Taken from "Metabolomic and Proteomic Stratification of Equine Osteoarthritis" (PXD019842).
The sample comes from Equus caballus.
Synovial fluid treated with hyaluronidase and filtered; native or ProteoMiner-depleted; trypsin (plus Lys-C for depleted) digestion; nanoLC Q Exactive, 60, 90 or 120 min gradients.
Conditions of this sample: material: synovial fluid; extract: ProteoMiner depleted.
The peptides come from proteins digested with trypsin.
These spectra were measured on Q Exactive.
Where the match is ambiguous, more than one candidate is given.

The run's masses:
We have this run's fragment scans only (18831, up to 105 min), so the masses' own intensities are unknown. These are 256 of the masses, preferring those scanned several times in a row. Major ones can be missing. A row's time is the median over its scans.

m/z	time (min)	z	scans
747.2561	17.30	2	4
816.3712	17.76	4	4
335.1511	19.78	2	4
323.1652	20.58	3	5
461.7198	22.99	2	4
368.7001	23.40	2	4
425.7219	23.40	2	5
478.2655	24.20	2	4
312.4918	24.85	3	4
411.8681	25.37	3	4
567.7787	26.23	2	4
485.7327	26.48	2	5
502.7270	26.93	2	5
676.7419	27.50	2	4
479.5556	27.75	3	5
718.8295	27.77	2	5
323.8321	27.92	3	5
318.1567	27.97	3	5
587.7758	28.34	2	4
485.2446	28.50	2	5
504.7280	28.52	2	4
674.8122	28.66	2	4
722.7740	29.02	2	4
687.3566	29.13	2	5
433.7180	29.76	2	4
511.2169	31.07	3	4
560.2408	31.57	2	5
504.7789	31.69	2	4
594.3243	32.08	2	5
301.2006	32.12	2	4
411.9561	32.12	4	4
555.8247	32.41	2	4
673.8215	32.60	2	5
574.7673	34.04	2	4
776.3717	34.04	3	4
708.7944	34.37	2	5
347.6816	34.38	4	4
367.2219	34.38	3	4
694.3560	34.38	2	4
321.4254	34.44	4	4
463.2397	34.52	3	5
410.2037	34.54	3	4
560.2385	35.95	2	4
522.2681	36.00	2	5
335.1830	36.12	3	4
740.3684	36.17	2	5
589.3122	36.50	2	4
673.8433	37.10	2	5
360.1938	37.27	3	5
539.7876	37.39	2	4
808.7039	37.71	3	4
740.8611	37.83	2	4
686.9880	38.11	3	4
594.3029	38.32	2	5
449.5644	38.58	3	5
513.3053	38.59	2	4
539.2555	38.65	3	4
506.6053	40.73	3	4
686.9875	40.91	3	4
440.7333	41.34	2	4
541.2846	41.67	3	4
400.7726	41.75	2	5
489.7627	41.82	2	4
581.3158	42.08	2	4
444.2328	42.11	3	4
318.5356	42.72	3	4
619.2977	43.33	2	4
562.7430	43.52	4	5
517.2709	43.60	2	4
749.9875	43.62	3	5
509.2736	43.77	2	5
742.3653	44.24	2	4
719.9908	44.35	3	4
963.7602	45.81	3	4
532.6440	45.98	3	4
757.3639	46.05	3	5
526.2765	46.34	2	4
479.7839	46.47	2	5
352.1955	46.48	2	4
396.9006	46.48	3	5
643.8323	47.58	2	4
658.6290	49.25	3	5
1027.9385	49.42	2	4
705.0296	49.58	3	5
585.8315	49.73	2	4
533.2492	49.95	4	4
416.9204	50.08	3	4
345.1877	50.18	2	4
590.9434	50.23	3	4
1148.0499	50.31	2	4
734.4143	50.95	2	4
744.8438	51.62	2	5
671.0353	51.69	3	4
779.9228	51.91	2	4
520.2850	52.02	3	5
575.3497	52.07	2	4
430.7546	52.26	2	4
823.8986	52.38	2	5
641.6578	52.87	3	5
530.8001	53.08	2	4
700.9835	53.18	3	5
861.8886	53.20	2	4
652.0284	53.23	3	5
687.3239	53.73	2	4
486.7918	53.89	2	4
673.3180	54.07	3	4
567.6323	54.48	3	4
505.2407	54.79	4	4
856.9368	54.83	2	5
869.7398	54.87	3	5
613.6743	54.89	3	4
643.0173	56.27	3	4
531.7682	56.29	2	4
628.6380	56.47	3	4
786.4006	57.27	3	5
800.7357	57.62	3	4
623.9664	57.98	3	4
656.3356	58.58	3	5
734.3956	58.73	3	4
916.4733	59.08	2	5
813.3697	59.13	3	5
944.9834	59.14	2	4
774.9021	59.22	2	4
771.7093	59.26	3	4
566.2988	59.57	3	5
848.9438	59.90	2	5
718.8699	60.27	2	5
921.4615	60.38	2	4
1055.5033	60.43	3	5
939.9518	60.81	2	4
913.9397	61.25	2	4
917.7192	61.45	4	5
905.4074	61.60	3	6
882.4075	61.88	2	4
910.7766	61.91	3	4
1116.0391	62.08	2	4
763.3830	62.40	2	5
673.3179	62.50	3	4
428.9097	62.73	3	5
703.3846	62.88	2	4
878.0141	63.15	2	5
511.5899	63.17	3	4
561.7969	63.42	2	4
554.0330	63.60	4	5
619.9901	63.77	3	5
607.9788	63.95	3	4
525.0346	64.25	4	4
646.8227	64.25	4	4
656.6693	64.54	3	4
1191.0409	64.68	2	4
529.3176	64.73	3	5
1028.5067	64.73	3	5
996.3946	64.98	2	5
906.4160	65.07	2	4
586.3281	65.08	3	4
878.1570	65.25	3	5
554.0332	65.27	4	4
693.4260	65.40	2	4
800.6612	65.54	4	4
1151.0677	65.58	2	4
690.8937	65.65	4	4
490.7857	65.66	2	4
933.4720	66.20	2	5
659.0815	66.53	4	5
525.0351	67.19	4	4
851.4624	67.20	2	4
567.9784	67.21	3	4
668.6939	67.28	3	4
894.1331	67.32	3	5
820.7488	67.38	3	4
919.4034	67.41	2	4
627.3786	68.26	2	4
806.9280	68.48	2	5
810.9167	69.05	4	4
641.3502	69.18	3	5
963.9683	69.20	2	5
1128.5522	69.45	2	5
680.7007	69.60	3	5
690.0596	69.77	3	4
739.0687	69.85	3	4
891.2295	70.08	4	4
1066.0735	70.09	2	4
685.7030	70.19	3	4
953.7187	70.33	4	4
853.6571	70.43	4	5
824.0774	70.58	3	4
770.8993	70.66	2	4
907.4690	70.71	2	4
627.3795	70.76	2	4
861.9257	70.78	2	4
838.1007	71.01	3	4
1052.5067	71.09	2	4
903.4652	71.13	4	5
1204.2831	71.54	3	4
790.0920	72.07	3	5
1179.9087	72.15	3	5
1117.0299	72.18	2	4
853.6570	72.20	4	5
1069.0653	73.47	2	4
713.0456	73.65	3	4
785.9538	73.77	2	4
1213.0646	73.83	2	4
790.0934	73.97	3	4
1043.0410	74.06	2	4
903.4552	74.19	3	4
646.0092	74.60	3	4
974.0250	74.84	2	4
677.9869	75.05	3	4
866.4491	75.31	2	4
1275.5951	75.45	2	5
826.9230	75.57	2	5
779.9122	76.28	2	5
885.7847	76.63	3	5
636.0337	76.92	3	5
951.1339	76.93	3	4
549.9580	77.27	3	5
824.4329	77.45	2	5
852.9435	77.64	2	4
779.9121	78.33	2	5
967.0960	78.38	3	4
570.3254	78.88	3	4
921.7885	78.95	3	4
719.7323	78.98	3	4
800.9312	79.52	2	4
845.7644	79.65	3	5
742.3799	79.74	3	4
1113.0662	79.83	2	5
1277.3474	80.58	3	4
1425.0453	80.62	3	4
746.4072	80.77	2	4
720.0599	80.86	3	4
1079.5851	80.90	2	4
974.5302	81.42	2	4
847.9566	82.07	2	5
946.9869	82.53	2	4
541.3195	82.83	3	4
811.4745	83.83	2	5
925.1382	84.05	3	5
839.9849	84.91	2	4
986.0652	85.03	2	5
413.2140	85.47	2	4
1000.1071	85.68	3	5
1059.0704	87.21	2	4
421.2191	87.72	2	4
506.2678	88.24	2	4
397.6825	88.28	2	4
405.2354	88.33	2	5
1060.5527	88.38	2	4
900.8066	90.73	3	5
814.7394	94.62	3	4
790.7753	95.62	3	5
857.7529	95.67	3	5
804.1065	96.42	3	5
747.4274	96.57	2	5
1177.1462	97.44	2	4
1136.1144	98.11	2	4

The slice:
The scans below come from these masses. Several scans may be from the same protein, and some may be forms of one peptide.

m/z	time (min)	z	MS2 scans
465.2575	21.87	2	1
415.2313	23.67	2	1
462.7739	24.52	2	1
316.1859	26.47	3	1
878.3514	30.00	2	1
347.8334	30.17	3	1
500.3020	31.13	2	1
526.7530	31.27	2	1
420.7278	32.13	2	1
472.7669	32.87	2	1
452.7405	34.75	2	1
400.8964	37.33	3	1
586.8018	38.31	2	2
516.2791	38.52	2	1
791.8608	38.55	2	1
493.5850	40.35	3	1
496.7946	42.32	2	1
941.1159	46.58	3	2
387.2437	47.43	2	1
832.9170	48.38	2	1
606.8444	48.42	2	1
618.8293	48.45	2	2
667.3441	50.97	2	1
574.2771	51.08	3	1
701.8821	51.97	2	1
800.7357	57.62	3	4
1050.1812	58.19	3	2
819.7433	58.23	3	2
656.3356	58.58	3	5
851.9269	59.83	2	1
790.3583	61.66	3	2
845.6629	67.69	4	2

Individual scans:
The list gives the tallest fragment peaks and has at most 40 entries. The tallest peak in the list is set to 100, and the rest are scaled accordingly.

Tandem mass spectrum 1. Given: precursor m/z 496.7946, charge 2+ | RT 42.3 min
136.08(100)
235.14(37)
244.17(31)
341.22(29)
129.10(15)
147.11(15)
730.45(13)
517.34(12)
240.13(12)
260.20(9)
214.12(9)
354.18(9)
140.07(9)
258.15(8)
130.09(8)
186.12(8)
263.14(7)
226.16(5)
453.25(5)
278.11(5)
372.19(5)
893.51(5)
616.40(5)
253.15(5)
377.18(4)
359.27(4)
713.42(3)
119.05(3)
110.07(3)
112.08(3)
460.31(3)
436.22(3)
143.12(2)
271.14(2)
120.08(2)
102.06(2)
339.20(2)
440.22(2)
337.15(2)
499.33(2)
Sequence: VYNVGTVLK
Certainty: almost certain, 99%
From: Complement component 4 binding protein alpha (C4BPA, A0A3Q2HVB6)
Peak assignments: 129.10: y1-18 | 130.09: y1-17 | 136.08: Imm-Y | 147.11: y1 | 186.12: int. NV-28 | 214.12: int. NV | 235.14: a2 | 240.13: int. VGT-18 | 258.15: int. VGT | 260.20: y2 | 263.14: b2 | 271.14: int. NVG | 278.11: int. YN | 359.27: y3 | 372.19: int. NVGT | 377.18: b3 | 460.31: y4 | 499.33: y5-18 | 517.34: y5 | 616.40: y6 | 713.42: y7-17 | 730.45: y7 | 893.51: y8

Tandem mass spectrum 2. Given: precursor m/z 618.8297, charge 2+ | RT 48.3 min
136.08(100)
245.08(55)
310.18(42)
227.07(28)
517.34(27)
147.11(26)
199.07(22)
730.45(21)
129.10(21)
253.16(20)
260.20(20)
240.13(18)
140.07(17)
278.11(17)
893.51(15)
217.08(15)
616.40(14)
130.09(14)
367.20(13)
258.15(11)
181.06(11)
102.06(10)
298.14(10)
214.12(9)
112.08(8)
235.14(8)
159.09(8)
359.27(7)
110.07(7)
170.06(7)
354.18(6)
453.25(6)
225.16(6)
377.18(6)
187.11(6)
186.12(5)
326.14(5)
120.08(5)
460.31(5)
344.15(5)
Relative to scan 1, the neutral mass is about 244.07 Da heavier. The peaks in common include that scan's y1, y2, y3, y4, y5, y6, y7 and y8.
Sequence: EDVYNVGTVLK
Certainty: almost certain, 99%
From: Complement component 4 binding protein alpha (C4BPA, A0A3Q2HVB6)
Peak assignments: 102.06: a1 | 129.10: y1-18 | 130.09: y1-17 | 136.08: Imm-Y | 147.11: y1 | 186.12: int. NV-28 | 214.12: int. NV | 217.08: a2 | 227.07: b2-18 | 240.13: int. VGT-18 | 245.08: b2 | 258.15: int. VGT | 260.20: y2 | 278.11: int. YN | 326.14: b3-18 | 344.15: b3 | 359.27: y3 | 377.18: int. VYN | 460.31: y4 | 517.34: y5 | 616.40: y6 | 730.45: y7 | 893.51: y8

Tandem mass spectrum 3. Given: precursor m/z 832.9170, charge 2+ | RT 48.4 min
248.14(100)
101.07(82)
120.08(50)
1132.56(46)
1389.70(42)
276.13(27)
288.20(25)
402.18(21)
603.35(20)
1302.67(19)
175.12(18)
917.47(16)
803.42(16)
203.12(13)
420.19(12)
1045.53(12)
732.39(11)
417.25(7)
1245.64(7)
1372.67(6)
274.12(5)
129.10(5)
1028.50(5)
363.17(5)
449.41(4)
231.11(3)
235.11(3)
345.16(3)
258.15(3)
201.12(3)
Sequence: (+57.02)-AFSGLSQNAESVELR
Certainty: about even, 60%
Lower-ranked matches: another sequence or form, about even, 40%
From: Thrombospondin-4 (THBS4, F7E0P3), if the peptide is right
Peak assignments: 101.07: a1 | 120.08: Imm-F | 175.12: y1 | 201.12: int. LS | 235.11: int. FS | 248.14: a2 | 258.15: int. SGL | 276.13: b2 | 288.20: y2 | 345.16: b3-18 | 363.17: b3 | 402.18: b4-18 | 417.25: y3 | 420.19: b4 | 603.35: y5 | 732.39: y6 | 803.42: y7 | 917.47: y8 | 1028.50: y9-17 | 1045.53: y9 | 1132.56: y10 | 1245.64: y11 | 1302.67: y12 | 1372.67: y13-17 | 1389.70: y13

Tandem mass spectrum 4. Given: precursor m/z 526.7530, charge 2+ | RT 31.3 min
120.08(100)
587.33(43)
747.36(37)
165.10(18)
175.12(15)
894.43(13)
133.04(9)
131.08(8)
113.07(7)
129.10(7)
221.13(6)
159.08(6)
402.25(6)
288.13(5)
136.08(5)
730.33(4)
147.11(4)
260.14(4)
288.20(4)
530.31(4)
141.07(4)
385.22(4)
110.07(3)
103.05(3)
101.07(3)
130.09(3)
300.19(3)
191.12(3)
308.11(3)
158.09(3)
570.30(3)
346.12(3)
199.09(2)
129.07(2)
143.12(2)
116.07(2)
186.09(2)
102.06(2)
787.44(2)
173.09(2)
Sequence: GTFC(+57.02)GQNLR
Certainty: almost certain, 99%
From: Chitinase-3-like protein 1 (CHI3L1, A0A3Q2LG11)
Peak assignments: 101.07: Imm-Q | 120.08: Imm-F | 131.08: a2 | 133.04: Imm-C(cam) | 141.07: b2-18 | 158.09: y1-17 | 159.08: b2 | 175.12: y1 | 186.09: int. GQ | 288.13: b3-18 | 288.20: y2 | 308.11: int. FC(+57.02) | 346.12: int. C(+57.02)GQ | 385.22: y3-17 | 402.25: y3 | 530.31: y4 | 570.30: y5-17 | 587.33: y5 | 730.33: y6-17 | 747.36: y6 | 894.43: y7

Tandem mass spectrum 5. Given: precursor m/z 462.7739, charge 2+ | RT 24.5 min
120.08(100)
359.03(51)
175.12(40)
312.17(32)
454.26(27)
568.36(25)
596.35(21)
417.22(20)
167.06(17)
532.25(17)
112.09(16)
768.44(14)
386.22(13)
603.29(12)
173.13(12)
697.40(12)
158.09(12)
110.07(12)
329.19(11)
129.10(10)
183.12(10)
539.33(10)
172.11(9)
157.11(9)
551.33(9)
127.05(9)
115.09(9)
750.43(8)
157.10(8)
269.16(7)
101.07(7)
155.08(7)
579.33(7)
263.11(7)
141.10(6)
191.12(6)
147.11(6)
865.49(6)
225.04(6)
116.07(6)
Sequence: RASAPLPGR
Certainty: almost certain, 99%
From: Heat shock protein beta-6 (HSPB6, A0A3Q2HPI8)
Peak assignments: 112.09: Imm-R-17 | 157.11: y1-18 | 158.09: y1-17 | 175.12: y1 | 312.17: y3-17 | 329.19: y3 | 386.22: b4 | 454.26: p-17^2+ | 539.33: y5 | 568.36: a6 | 579.33: b6-17 | 596.35: b6 | 697.40: y7 | 750.43: b8 | 768.44: y8

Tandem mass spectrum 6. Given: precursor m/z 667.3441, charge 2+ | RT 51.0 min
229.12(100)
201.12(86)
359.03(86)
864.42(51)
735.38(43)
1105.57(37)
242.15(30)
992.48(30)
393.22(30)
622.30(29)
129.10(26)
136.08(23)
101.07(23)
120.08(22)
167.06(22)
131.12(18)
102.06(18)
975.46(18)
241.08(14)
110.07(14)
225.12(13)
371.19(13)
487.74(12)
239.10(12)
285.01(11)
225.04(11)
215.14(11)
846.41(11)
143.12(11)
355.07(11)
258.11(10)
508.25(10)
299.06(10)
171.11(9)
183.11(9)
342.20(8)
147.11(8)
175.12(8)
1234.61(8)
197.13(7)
Sequence: VELQELNDRFA
Certainty: almost certain, 99%
From: Vimentin (VIM, A0A3Q2HXD5)
Peak assignments: 101.07: Imm-Q | 102.06: Imm-E | 120.08: Imm-F | 201.12: a2 | 229.12: b2 | 242.15: int. LQ | 258.11: int. QE | 342.20: b3 | 371.19: int. ELQ | 393.22: y3 | 487.74: y8-18^2+ | 508.25: y4 | 622.30: y5 | 735.38: y6 | 846.41: y7-18 | 864.42: y7 | 975.46: y8-17 | 992.48: y8 | 1105.57: y9 | 1234.61: y10

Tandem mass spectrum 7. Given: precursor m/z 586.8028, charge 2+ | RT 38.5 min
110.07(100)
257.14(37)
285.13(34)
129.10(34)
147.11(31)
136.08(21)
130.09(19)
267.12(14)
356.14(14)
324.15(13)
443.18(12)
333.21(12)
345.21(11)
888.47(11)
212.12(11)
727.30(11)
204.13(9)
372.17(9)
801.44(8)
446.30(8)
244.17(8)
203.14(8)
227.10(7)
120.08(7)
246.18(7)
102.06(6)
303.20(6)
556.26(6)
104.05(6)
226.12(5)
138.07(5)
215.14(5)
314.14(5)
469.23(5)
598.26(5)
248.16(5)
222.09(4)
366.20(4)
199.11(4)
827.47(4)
Sequence: HFSPEEISVK
Certainty: almost certain, 99%
From: Heat shock protein beta-6 (HSPB6, A0A3Q2HPI8)
Peak assignments: 102.06: Imm-E | 110.07: Imm-H | 120.08: Imm-F | 129.10: y1-18 | 130.09: y1-17 | 147.11: y1 | 199.11: int. PE-28 | 227.10: int. PE | 246.18: y2 | 257.14: a2 | 285.13: b2 | 314.14: int. SPE | 333.21: y3 | 356.14: int. PEE | 372.17: b3 | 443.18: int. SPEE | 446.30: y4 | 469.23: int. PEEI | 556.26: int. PEEIS | 598.26: b5 | 727.30: b6 | 801.44: y7 | 888.47: y8

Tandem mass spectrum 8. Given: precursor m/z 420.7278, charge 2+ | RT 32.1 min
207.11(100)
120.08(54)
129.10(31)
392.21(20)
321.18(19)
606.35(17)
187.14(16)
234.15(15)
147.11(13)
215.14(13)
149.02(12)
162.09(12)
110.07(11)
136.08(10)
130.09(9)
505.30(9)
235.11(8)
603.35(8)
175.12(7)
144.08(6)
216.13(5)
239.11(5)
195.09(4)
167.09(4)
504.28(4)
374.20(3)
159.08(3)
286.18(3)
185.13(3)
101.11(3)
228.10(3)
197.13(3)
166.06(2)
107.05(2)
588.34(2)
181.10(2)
Sequence: SFTLASSK
Certainty: almost certain, 99%
From: Chitinase-3-like protein 1 (CHI3L1, A0A3Q2LG11)
Peak assignments: 101.11: Imm-K | 120.08: Imm-F | 129.10: y1-18 | 130.09: y1-17 | 147.11: y1 | 159.08: int. AS | 185.13: int. LA | 187.14: int. TL-28 | 197.13: int. TL-18 | 207.11: a2 | 215.14: int. TL | 216.13: y2-18 | 234.15: y2 | 235.11: b2 | 286.18: int. TLA | 321.18: y3 | 374.20: y4-18 | 392.21: y4 | 505.30: y5 | 588.34: y6-18 | 606.35: y6

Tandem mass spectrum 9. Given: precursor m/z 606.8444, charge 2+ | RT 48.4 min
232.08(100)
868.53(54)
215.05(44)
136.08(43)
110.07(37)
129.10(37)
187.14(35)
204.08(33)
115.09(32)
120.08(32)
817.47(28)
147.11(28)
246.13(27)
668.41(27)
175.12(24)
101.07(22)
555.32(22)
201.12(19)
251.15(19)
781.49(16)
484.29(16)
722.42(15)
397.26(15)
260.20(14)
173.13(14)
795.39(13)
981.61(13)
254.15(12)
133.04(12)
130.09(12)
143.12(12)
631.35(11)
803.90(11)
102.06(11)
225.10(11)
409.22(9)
Sequence: AC(+57.02)ISLLASHLK
Certainty: almost certain, 99%
From: Adenine phosphoribosyltransferase (APRT, F6RHD5)
Peak assignments: 110.07: Imm-H | 129.10: y1-18 | 130.09: y1-17 | 133.04: Imm-C(cam) | 147.11: y1 | 173.13: int. IS-28 | 201.12: int. IS | 204.08: a2 | 225.10: int. SH | 232.08: b2 | 251.15: int. HL | 260.20: y2 | 397.26: y3 | 484.29: y4 | 555.32: y5 | 668.41: y6 | 781.49: y7 | 868.53: y8 | 981.61: y9

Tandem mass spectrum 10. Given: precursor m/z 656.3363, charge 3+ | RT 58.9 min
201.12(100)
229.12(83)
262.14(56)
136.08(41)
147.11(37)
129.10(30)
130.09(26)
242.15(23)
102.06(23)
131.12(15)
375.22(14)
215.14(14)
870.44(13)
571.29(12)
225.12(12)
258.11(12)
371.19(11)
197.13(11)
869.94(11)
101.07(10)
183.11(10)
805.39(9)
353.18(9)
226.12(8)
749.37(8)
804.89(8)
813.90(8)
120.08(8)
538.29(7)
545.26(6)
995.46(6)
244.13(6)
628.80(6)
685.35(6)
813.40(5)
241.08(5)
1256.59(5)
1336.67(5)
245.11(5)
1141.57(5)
Sequence: VELQELNDRFANYIDK
Certainty: almost certain, 99%
From: Vimentin (VIM, A0A3Q2HXD5)
Peak assignments: 101.07: Imm-Q | 102.06: Imm-E | 120.08: Imm-F | 129.10: y1-18 | 130.09: y1-17 | 136.08: Imm-Y | 147.11: y1 | 201.12: a2 | 229.12: b2 | 242.15: int. LQ | 244.13: y2-18 | 245.11: y2-17 | 258.11: int. QE | 262.14: y2 | 353.18: y6-18^2+ | 371.19: int. ELQ | 375.22: y3 | 538.29: y4 | 571.29: y9^2+ | 749.37: y12^2+ | 804.89: y13-17^2+ | 805.39: y13-17^2+ isotope | 813.40: y13^2+ | 813.90: y13^2+ isotope | 869.94: y14^2+ | 870.44: y7 | 1141.57: y9

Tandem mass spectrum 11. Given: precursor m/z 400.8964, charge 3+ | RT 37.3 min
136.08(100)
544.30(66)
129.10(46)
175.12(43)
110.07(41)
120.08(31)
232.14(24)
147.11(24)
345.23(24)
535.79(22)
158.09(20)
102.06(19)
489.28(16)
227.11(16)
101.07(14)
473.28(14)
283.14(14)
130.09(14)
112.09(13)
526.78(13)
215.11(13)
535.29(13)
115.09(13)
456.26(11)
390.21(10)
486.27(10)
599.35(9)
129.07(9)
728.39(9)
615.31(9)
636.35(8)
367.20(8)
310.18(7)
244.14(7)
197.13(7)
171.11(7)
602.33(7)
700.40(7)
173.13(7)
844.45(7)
Sequence: ISRLEEQLGR
Certainty: almost certain, 99%
From: Coronin (CORO1B, F7CVF5)
Peak assignments: 101.07: Imm-Q | 102.06: Imm-E | 112.09: Imm-R-17 | 158.09: y1-17 | 173.13: a2 | 175.12: y1 | 215.11: y2-17 | 232.14: y2 | 345.23: y3 | 456.26: y4-17 | 473.28: y4 | 486.27: int. SRLE | 535.29: y9-18^2+ | 535.79: y9-17^2+ | 544.30: y9^2+ | 599.35: b5 | 602.33: y5 | 700.40: a6 | 728.39: b6 | 844.45: y7

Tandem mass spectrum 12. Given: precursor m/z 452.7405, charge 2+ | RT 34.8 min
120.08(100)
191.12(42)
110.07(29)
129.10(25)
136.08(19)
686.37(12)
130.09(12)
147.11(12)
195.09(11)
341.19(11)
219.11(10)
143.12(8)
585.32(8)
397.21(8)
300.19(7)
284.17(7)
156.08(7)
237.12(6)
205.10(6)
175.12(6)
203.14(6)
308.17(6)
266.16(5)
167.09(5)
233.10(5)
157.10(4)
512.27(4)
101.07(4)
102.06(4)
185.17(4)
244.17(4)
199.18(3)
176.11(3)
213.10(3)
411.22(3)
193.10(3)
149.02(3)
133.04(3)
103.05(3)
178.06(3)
Sequence: AFTMIGHK
Certainty: almost certain, 98%
From: Complement factor H (CFH, F7E3H8)
Peak assignments: 110.07: Imm-H | 120.08: Imm-F | 129.10: y1-18 | 130.09: y1-17 | 147.11: y1 | 167.09: int. GH-28 | 191.12: a2 | 195.09: int. GH | 205.10: int. TM-28 | 219.11: b2 | 233.10: int. TM | 266.16: y2-18 | 284.17: y2 | 308.17: int. IGH | 341.19: y3 | 585.32: y5 | 686.37: y6

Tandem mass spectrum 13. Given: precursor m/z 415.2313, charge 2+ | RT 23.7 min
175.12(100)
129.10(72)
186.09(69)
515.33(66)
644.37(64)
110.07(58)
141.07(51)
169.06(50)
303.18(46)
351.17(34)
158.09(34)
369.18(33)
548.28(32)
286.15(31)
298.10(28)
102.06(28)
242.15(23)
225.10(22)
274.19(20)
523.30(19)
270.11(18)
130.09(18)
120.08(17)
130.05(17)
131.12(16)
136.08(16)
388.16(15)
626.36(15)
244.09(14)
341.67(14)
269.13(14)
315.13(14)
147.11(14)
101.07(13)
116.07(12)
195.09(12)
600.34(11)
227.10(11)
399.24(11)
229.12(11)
Sequence: ANEVLQR
Certainty: highly likely, 95%
From: Guanylate binding protein family member 6 (GBP6, A0A3Q2LTG3)
Peak assignments: 101.07: Imm-Q | 102.06: Imm-E | 158.09: a2 | 169.06: b2-17 | 175.12: y1 | 186.09: b2 | 229.12: int. EV | 242.15: int. LQ | 244.09: int. NE | 286.15: y2-17 | 298.10: b3-17 | 303.18: y2 | 315.13: b3 | 399.24: y3-17 | 515.33: y4 | 626.36: y5-18 | 644.37: y5

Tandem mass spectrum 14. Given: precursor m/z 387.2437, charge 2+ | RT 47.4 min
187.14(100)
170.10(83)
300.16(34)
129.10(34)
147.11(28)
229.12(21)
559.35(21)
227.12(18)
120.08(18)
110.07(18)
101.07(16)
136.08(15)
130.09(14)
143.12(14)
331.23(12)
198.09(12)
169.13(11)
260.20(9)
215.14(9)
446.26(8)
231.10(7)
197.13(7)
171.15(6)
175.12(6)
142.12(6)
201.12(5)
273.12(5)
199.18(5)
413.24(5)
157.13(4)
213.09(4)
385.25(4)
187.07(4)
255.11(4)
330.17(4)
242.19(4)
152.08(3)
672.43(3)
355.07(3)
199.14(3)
Sequence: TLLDAIK
Certainty: highly likely, 95%
From: Collagen alpha-1(XIV) chain (COL14A1, A0A9L0RD15)
Peak assignments: 129.10: y1-18 | 130.09: y1-17 | 147.11: y1 | 187.14: a2 | 197.13: b2-18 | 215.14: b2 | 242.19: y2-18 | 260.20: y2 | 300.16: int. LDA | 331.23: y3 | 413.24: int. LLDA | 446.26: y4 | 559.35: y5 | 672.43: y6

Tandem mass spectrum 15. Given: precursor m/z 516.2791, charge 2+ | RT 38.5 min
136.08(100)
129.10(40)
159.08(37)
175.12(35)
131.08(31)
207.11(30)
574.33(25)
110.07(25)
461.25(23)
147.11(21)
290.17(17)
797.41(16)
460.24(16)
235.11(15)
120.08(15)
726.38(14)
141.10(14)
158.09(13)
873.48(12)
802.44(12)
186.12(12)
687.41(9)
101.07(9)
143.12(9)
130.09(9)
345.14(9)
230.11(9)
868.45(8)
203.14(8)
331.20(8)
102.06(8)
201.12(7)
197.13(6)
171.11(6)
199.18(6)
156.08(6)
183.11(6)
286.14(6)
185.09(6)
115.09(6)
Sequence: SAADLISQAR
Certainty: almost certain, 99%
From: a variant or close relative of Dihydropyrimidinase-related protein 2 (DPYSL2, A0A9L0SPS8)
Peak assignments: 101.07: Imm-Q | 131.08: a2 | 158.09: y1-17 | 159.08: b2 | 175.12: y1 | 230.11: b3 | 345.14: b4 | 461.25: y4 | 574.33: y5 | 687.41: y6 | 802.44: y7 | 873.48: y8

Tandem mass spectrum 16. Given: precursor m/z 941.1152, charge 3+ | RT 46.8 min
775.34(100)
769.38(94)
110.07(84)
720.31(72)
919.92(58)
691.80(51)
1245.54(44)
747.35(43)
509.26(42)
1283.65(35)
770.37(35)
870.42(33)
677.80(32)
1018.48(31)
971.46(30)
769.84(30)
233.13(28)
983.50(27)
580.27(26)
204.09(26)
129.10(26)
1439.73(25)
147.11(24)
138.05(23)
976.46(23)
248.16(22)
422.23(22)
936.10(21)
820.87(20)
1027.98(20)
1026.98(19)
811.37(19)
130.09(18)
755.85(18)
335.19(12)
Sequence: REEC(+57.02)SIPVC(+57.02)GGHGVTAQLTPYSSSTK
Certainty: almost certain, 99%
From: Prothrombin (F2, F7BFJ1)
Peak assignments: 110.07: Imm-H | 129.10: y1-18 | 130.09: y1-17 | 147.11: y1 | 248.16: y2 | 335.19: y3 | 422.23: y4 | 509.26: y5 | 691.80: b12^2+ | 720.31: b13^2+ | 747.35: a6 | 769.38: y7 | 769.84: b14^2+ | 775.34: b6 | 811.37: b15-18^2+ | 870.42: y8 | 919.92: b17^2+ | 971.46: b8 | 976.46: b18^2+ | 983.50: y9 | 1018.48: b19-17^2+ | 1026.98: b19^2+ | 1245.54: b11 | 1283.65: y12 | 1439.73: y14

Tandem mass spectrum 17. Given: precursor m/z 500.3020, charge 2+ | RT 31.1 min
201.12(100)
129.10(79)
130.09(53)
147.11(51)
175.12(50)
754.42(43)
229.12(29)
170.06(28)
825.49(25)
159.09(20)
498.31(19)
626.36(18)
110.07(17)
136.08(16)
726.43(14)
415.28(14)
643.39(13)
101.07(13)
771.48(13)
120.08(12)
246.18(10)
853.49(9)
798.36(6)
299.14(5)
Sequence: DLLRQQVK
Certainty: almost certain, 99%
From: Thrombospondin-4 (THBS4, F7E0P3)
Peak assignments: 101.07: Imm-Q | 129.10: y1-18 | 130.09: y1-17 | 147.11: y1 | 201.12: a2 | 229.12: b2 | 246.18: y2 | 498.31: b4 | 626.36: b5 | 726.43: a6 | 754.42: b6 | 771.48: y6 | 825.49: a7 | 853.49: b7

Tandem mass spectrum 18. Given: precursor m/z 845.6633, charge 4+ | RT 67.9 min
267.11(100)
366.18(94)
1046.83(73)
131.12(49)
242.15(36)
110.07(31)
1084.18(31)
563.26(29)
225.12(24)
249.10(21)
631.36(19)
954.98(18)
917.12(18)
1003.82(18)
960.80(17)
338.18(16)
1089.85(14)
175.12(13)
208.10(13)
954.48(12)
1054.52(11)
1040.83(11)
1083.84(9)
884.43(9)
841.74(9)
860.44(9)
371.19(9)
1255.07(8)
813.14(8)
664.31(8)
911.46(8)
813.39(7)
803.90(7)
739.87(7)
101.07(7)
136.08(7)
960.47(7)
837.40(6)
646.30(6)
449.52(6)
Sequence: LQEEMVQREEAESTLQSFRQDVDNASLAR
Certainty: highly likely, 90%
From: Vimentin (VIM, A0A3Q2HXD5)
Peak assignments: 101.07: Imm-Q | 175.12: y1 | 225.12: b2-17 | 242.15: b2 | 371.19: b3 | 631.36: y6 | 739.87: y13^2+ | 803.90: y14^2+ | 860.44: y15^2+ | 917.12: y24^3+ | 954.48: y17^2+ | 954.98: y17^2+ isotope | 960.47: y9 | 960.80: y25^3+ | 1003.82: y26^3+ | 1046.83: y27^3+ | 1054.52: y19^2+

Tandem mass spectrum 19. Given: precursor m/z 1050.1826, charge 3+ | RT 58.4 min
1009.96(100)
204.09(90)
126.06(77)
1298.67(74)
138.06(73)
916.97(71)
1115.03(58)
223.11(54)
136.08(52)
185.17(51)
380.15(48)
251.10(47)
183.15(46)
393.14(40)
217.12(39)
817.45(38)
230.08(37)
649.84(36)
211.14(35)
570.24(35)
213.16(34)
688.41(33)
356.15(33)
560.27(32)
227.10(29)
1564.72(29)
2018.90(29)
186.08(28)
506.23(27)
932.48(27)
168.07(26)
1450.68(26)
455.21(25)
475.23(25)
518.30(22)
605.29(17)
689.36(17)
Sequence: VLDNYLTTPLPEEVDETSAEDEGISQRK
Certainty: highly likely, 90%
From: Chloride intracellular channel protein 1 (CLIC1, F6ZHQ5)
Peak assignments: 136.08: Imm-Y | 185.17: a2 | 213.16: b2 | 356.15: int. PEE | 393.14: int. DNY | 455.21: int. PEEV | 506.23: int. LDNY | 518.30: y4 | 570.24: int. PEEVD | 605.29: b5 | 688.41: y6 | 817.45: y7 | 932.48: y8 | 1009.96: y18^2+ | 1115.03: y20^2+ | 1564.72: y14 | 2018.90: y18

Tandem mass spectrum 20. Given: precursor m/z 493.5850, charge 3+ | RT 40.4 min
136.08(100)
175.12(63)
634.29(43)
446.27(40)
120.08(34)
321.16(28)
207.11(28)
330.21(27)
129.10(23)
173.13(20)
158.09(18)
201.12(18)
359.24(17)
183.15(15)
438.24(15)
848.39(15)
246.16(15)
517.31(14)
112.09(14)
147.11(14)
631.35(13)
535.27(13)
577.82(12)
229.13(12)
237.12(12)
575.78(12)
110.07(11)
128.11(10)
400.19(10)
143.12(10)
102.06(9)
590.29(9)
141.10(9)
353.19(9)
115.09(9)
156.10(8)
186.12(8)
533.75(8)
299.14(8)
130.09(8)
Sequence: SFRQDVDNASLAR
Certainty: almost certain, 99%
From: Vimentin (VIM, A0A3Q2HXD5)
Peak assignments: 112.09: Imm-R-17 | 120.08: Imm-F | 158.09: y1-17 | 173.13: int. SL-28 | 175.12: y1 | 201.12: int. SL | 207.11: a2 | 229.13: y2-17 | 246.16: y2 | 359.24: y3 | 400.19: int. RQD | 446.27: y4 | 517.31: y5 | 631.35: y6 | 634.29: b5 | 848.39: b7

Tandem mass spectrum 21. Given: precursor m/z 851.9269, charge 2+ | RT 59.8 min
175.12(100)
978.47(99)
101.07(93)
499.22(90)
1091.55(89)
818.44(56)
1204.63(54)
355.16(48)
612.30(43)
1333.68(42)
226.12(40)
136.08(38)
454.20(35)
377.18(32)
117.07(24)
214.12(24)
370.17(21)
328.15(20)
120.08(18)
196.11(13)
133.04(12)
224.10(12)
Sequence: (+57.02)-SPQELLC(+57.02)GASLISDR
Certainty: more likely than not, 75%
Lower-ranked matches: another sequence or form, less likely, 25%
From: Prothrombin (F2, F7BFJ1), if the peptide is right
Peak assignments: 101.07: Imm-Q | 117.07: a1 | 133.04: Imm-C(cam) | 175.12: y1 | 214.12: a2 | 224.10: b2-18 | 226.12: int. PQ | 355.16: int. PQE | 370.17: b3 | 377.18: y3 | 499.22: b4 | 612.30: b5 | 818.44: y8 | 978.47: y9 | 1091.55: y10 | 1204.63: y11 | 1333.68: y12

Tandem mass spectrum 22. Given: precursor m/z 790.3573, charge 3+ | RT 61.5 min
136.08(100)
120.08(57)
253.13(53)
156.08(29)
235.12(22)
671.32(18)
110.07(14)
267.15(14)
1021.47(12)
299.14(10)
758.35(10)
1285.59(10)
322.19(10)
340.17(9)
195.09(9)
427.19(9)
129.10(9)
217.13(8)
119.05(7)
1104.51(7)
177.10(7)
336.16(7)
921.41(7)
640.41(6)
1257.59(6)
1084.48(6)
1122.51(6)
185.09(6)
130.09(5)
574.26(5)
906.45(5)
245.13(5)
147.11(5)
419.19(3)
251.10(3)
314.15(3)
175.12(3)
Sequence: FFTREPQDTYYYSPFSSPH
Certainty: almost certain, 99%
From: Clusterin (CLU, Q29482)
Peak assignments: 110.07: Imm-H | 120.08: Imm-F | 136.08: Imm-Y | 156.08: y1 | 185.09: int. SP | 217.13: int. PF-28 | 235.12: y2-18 | 245.13: int. PF | 251.10: int. YS | 253.13: y2 | 267.15: a2 | 336.16: y6^2+ | 419.19: int. SPFS | 427.19: y4 | 574.26: y5 | 671.32: y6 | 758.35: y7 | 906.45: b7 | 921.41: y8 | 1021.47: b8 | 1084.48: y9 | 1104.51: b9-18 | 1122.51: b9 | 1257.59: a10 | 1285.59: b10

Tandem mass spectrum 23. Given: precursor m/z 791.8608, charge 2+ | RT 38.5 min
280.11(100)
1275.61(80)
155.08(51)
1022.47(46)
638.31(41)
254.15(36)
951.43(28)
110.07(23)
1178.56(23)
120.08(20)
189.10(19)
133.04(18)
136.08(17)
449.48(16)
Sequence: C(+57.02)FPGVAC(+57.02)TQTASGAR
Certainty: highly likely, 90%
From: Cartilage oligomeric matrix protein (COMP, F6U3D3)
Peak assignments: 120.08: Imm-F | 133.04: a1 | 155.08: int. PG | 254.15: int. PGV | 280.11: a2 | 638.31: y13^2+ | 951.43: y9 | 1022.47: y10 | 1178.56: y12 | 1275.61: y13

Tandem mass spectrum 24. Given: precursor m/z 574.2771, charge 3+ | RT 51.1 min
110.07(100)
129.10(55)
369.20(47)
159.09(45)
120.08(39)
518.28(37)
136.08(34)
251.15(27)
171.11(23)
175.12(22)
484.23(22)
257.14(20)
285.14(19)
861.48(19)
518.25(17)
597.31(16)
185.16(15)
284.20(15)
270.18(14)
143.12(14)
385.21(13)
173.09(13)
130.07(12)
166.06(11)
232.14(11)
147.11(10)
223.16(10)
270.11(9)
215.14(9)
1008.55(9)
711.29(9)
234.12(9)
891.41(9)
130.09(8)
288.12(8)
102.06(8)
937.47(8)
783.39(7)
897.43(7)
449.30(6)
Sequence: LHTDDELNWLDHGR
Certainty: almost certain, 99%
From: Talin 1 (TLN1, A0A9L0T6A2)
Peak assignments: 102.06: Imm-E | 110.07: Imm-H | 159.09: Imm-W | 175.12: y1 | 223.16: a2 | 232.14: y2 | 251.15: b2 | 369.20: y3 | 484.23: y4 | 597.31: y5 | 711.29: b6 | 783.39: y6 | 897.43: y7

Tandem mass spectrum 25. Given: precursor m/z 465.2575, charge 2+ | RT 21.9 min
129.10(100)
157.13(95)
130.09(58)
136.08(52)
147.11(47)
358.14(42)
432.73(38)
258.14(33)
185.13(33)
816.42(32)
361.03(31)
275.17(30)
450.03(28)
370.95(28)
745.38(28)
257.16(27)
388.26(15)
Sequence: LANDQIQK
Certainty: highly likely, 95%
From: Anthrax toxin receptor (ANTXR2, A0A3Q2KJU5)
Peak assignments: 129.10: y1-18 | 130.09: y1-17 | 147.11: y1 | 157.13: a2 | 185.13: b2 | 257.16: y2-18 | 258.14: y2-17 | 275.17: y2 | 358.14: int. NDQ | 388.26: y3 | 745.38: y6 | 816.42: y7

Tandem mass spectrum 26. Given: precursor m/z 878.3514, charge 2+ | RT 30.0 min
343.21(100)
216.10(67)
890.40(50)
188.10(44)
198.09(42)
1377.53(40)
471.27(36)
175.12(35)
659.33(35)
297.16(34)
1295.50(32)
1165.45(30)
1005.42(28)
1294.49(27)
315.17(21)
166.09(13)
Sequence: NTVM(+15.99)EC(+57.02)DAC(+57.02)GMQPAR
Certainty: almost certain, 99%
From: Cartilage oligomeric matrix protein (COMP, F6U3D3)
Peak assignments: 175.12: y1 | 188.10: a2 | 198.09: b2-18 | 216.10: b2 | 297.16: b3-18 | 315.17: b3 | 343.21: y3 | 471.27: y4 | 659.33: y6 | 890.40: y8 | 1005.42: y9 | 1165.45: y10 | 1294.49: y11 | 1295.50: y11 isotope | 1377.53: y12-64

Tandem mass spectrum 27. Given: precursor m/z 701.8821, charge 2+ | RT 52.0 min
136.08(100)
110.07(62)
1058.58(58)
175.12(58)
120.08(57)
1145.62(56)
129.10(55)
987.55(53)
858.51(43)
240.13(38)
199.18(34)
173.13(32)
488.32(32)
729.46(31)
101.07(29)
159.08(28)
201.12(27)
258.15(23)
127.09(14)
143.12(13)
Sequence: GSLSAEEQLSLIR
Certainty: almost certain, 99%
From: 3-hydroxyacyl-CoA dehydrogenase NAD binding domain-containing protein (CRYL1, A0A3Q2LSP0)
Peak assignments: 101.07: Imm-Q | 159.08: int. SA | 173.13: int. SL-28 | 175.12: y1 | 201.12: int. SL | 240.13: b3-18 | 258.15: b3 | 488.32: y4 | 729.46: y6 | 858.51: y7 | 987.55: y8 | 1058.58: y9 | 1145.62: y10

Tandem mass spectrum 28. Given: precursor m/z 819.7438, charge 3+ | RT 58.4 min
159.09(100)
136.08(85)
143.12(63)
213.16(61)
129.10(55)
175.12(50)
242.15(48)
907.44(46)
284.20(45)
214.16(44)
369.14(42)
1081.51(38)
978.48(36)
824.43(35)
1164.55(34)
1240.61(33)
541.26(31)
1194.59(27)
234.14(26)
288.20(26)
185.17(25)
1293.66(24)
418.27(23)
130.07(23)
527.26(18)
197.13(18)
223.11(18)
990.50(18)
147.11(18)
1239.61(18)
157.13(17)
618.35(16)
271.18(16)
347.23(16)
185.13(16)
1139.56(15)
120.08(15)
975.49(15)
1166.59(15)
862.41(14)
Sequence: LAVTTH(+57.02)GSPC(+57.02)LVWASSDAEALSK
Certainty: more likely than not, 65%
Lower-ranked matches: another sequence or form, less likely, 35%
From: Prothrombin (F2, F7BFJ1), if the peptide is right
Peak assignments: 129.10: y1-18 | 147.11: y1 | 157.13: a2 | 159.09: Imm-W | 185.13: b2 | 185.17: int. LV-28 | 213.16: int. LV | 234.14: y2 | 284.20: b3 | 347.23: y3 | 418.27: y4 | 541.26: b10^2+ | 618.35: y6 | 824.43: b8 | 907.44: y9 | 978.48: y10 | 1081.51: b10 | 1164.55: y11 | 1194.59: b11 | 1293.66: b12

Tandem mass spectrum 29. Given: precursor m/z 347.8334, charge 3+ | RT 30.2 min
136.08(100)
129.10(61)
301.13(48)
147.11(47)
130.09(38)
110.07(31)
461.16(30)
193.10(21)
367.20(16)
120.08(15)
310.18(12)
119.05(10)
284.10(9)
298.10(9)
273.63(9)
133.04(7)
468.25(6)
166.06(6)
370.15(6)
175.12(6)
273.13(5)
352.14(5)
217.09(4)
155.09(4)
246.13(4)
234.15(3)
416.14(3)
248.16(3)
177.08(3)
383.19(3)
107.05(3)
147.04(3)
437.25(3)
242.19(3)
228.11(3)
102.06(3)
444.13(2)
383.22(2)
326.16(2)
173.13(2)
Sequence: YHC(+57.02)LTGYK
Certainty: almost certain, 99%
From: Complement component 4 binding protein alpha (C4BPA, A0A3Q2HVB6)
Peak assignments: 110.07: Imm-H | 129.10: y1-18 | 130.09: y1-17 | 133.04: Imm-C(cam) | 136.08: Imm-Y | 147.11: y1 | 273.13: a2 | 298.10: int. HC(+57.02) | 301.13: b2 | 310.18: y2 | 367.20: y3 | 461.16: b3 | 468.25: y4

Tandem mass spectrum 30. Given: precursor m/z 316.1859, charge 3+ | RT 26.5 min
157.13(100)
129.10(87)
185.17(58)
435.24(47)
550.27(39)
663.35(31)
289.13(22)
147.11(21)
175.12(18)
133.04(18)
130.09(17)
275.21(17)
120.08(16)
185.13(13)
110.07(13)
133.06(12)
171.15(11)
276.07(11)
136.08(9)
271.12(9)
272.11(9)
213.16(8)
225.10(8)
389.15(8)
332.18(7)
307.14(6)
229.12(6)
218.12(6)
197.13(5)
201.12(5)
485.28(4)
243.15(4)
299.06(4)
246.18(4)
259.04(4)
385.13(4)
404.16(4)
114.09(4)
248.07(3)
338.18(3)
Sequence: AIVLDC(+57.02)KK
Certainty: almost certain, 99%
From: Complement component 4 binding protein alpha (C4BPA, A0A3Q2HVB6)
Peak assignments: 129.10: y1-18 | 130.09: y1-17 | 133.04: Imm-C(cam) | 147.11: y1 | 157.13: a2 | 185.13: b2 | 185.17: int. IV-28 | 201.12: int. LD-28 | 213.16: int. IV | 218.12: y3^2+ | 229.12: int. LD | 248.07: int. DC(+57.02)-28 | 275.21: y2 | 276.07: int. DC(+57.02) | 289.13: int. C(+57.02)K | 332.18: y5^2+ | 389.15: int. LDC(+57.02) | 404.16: int. DC(+57.02)K | 435.24: y3 | 550.27: y4 | 663.35: y5

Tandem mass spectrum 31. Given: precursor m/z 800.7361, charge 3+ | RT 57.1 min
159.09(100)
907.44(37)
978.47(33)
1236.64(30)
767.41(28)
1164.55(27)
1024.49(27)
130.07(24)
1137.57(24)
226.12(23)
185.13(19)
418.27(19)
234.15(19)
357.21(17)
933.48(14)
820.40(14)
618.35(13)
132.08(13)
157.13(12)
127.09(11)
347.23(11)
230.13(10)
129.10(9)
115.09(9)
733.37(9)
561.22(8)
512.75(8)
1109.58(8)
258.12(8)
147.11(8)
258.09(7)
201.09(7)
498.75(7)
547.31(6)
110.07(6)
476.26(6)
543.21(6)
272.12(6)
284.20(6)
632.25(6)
Sequence: LAVTTHGSPC(+57.02)LVWASSDAEALSK
Certainty: almost certain, 99%
From: Prothrombin (F2, F7BFJ1)
Peak assignments: 110.07: Imm-H | 129.10: y1-18 | 147.11: y1 | 157.13: a2 | 159.09: Imm-W | 185.13: b2 | 201.09: int. AE | 230.13: int. WA-28 | 234.15: y2 | 258.09: int. PC(+57.02) | 258.12: int. WA | 272.12: int. AEA | 284.20: b3 | 347.23: y3 | 418.27: y4 | 512.75: b10^2+ | 547.31: y5 | 618.35: y6 | 733.37: y7 | 767.41: b8 | 820.40: y8 | 907.44: y9 | 978.47: y10 | 1024.49: b10 | 1109.58: a11 | 1137.57: b11 | 1164.55: y11 | 1236.64: b12

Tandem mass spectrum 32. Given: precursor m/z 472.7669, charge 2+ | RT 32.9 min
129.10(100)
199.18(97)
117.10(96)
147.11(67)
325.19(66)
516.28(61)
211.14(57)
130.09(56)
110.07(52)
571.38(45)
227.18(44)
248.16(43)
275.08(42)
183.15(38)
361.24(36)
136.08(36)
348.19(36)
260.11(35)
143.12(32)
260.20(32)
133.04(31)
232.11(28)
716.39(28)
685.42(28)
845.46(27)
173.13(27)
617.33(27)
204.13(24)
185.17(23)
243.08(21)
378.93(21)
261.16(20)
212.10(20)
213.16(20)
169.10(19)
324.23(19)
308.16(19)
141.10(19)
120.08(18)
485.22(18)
Sequence: VC(+57.02)NPIITK
Certainty: almost certain, 99%
From: Heat shock cognate 71 kDa protein (HSPA8, A2Q0Z1)
Peak assignments: 129.10: y1-18 | 130.09: y1-17 | 133.04: Imm-C(cam) | 147.11: y1 | 232.11: a2 | 248.16: y2 | 260.11: b2 | 324.23: int. PII | 325.19: int. NPI | 361.24: y3 | 485.22: int. C(+57.02)NPI | 571.38: y5 | 685.42: y6 | 845.46: y7
Likely interfering peptide: LLVTPASGGK/2 at m/z 471.79, with 204.13: y2 | 227.18: b2 | 261.16: y3 | 348.19: y4 | 516.28: y6 | 617.33: y7 | 716.39: y8

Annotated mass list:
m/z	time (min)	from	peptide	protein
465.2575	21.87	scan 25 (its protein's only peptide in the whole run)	LANDQIQK	ANTXR2 (rests on one peptide)
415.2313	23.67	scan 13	ANEVLQR	GBP6
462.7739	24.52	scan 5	RASAPLPGR	HSPB6
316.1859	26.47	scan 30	AIVLDC(+57.02)KK	C4BPA
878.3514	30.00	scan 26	NTVM(+15.99)EC(+57.02)DAC(+57.02)GMQPAR	COMP
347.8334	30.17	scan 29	YHC(+57.02)LTGYK	C4BPA
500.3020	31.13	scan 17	DLLRQQVK	THBS4
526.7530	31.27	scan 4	GTFC(+57.02)GQNLR	CHI3L1
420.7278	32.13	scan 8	SFTLASSK	CHI3L1
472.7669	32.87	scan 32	VC(+57.02)NPIITK	HSPA8
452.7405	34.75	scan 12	AFTMIGHK	CFH
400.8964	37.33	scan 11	ISRLEEQLGR	CORO1B
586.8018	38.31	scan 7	HFSPEEISVK	HSPB6
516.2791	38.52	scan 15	SAADLISQAR	a variant or close relative of DPYSL2
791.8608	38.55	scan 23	C(+57.02)FPGVAC(+57.02)TQTASGAR	COMP
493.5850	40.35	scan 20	SFRQDVDNASLAR	VIM
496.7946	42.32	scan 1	VYNVGTVLK	C4BPA
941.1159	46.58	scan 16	REEC(+57.02)SIPVC(+57.02)GGHGVTAQLTPYSSSTK	Prothrombin (F7BFJ1)
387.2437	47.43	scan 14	TLLDAIK	COL14A1
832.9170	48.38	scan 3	(+57.02)-AFSGLSQNAESVELR (uncertain)	THBS4, if the peptide is right
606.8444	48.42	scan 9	AC(+57.02)ISLLASHLK	APRT
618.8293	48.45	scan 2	EDVYNVGTVLK	C4BPA
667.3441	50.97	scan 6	VELQELNDRFA	VIM
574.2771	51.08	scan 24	LHTDDELNWLDHGR	TLN1
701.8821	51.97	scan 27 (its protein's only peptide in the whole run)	GSLSAEEQLSLIR	CRYL1 (rests on one peptide)
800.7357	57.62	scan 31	LAVTTHGSPC(+57.02)LVWASSDAEALSK	Prothrombin (F7BFJ1)
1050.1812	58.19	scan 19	VLDNYLTTPLPEEVDETSAEDEGISQRK	CLIC1
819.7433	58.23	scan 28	LAVTTH(+57.02)GSPC(+57.02)LVWASSDAEALSK (uncertain)	Prothrombin (F7BFJ1), if the peptide is right
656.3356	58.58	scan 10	VELQELNDRFANYIDK	VIM
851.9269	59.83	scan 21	(+57.02)-SPQELLC(+57.02)GASLISDR (uncertain)	Prothrombin (F7BFJ1), if the peptide is right
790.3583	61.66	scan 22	FFTREPQDTYYYSPFSSPH	CLU
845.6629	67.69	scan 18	LQEEMVQREEAESTLQSFRQDVDNASLAR	VIM

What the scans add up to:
- Scans 1, 2, 29 and 30: 4 peptides of Complement component 4 binding protein alpha (C4BPA, A0A3Q2HVB6). These scans cover residues 380-387 and 439-457 of its 714 residues.
- Scans 4 and 8: 2 peptides of Chitinase-3-like protein 1 (CHI3L1, A0A3Q2LG11). These scans cover residues 268-275 and 365-373 of its 387 residues.
- Scans 5 and 7: 2 peptides of Heat shock protein beta-6 (HSPB6, A0A3Q2HPI8). These scans cover residues 14-22 and 77-86 of its 158 residues.
- Scans 6, 10, 18 and 20: 4 peptides of Vimentin (VIM, A0A3Q2HXD5). These scans cover residues 105-120 and 180-208 of its 457 residues.
- Scans 16 and 31: 2 peptides of Prothrombin (F2, F7BFJ1). These scans cover residues 179-204 and 225-247 of its 622 residues. Scans 21 and 28 may belong here too.
- Scans 23 and 26: 2 peptides of Cartilage oligomeric matrix protein (COMP, F6U3D3). These scans cover residues 69-83 and 100-114 of its 761 residues.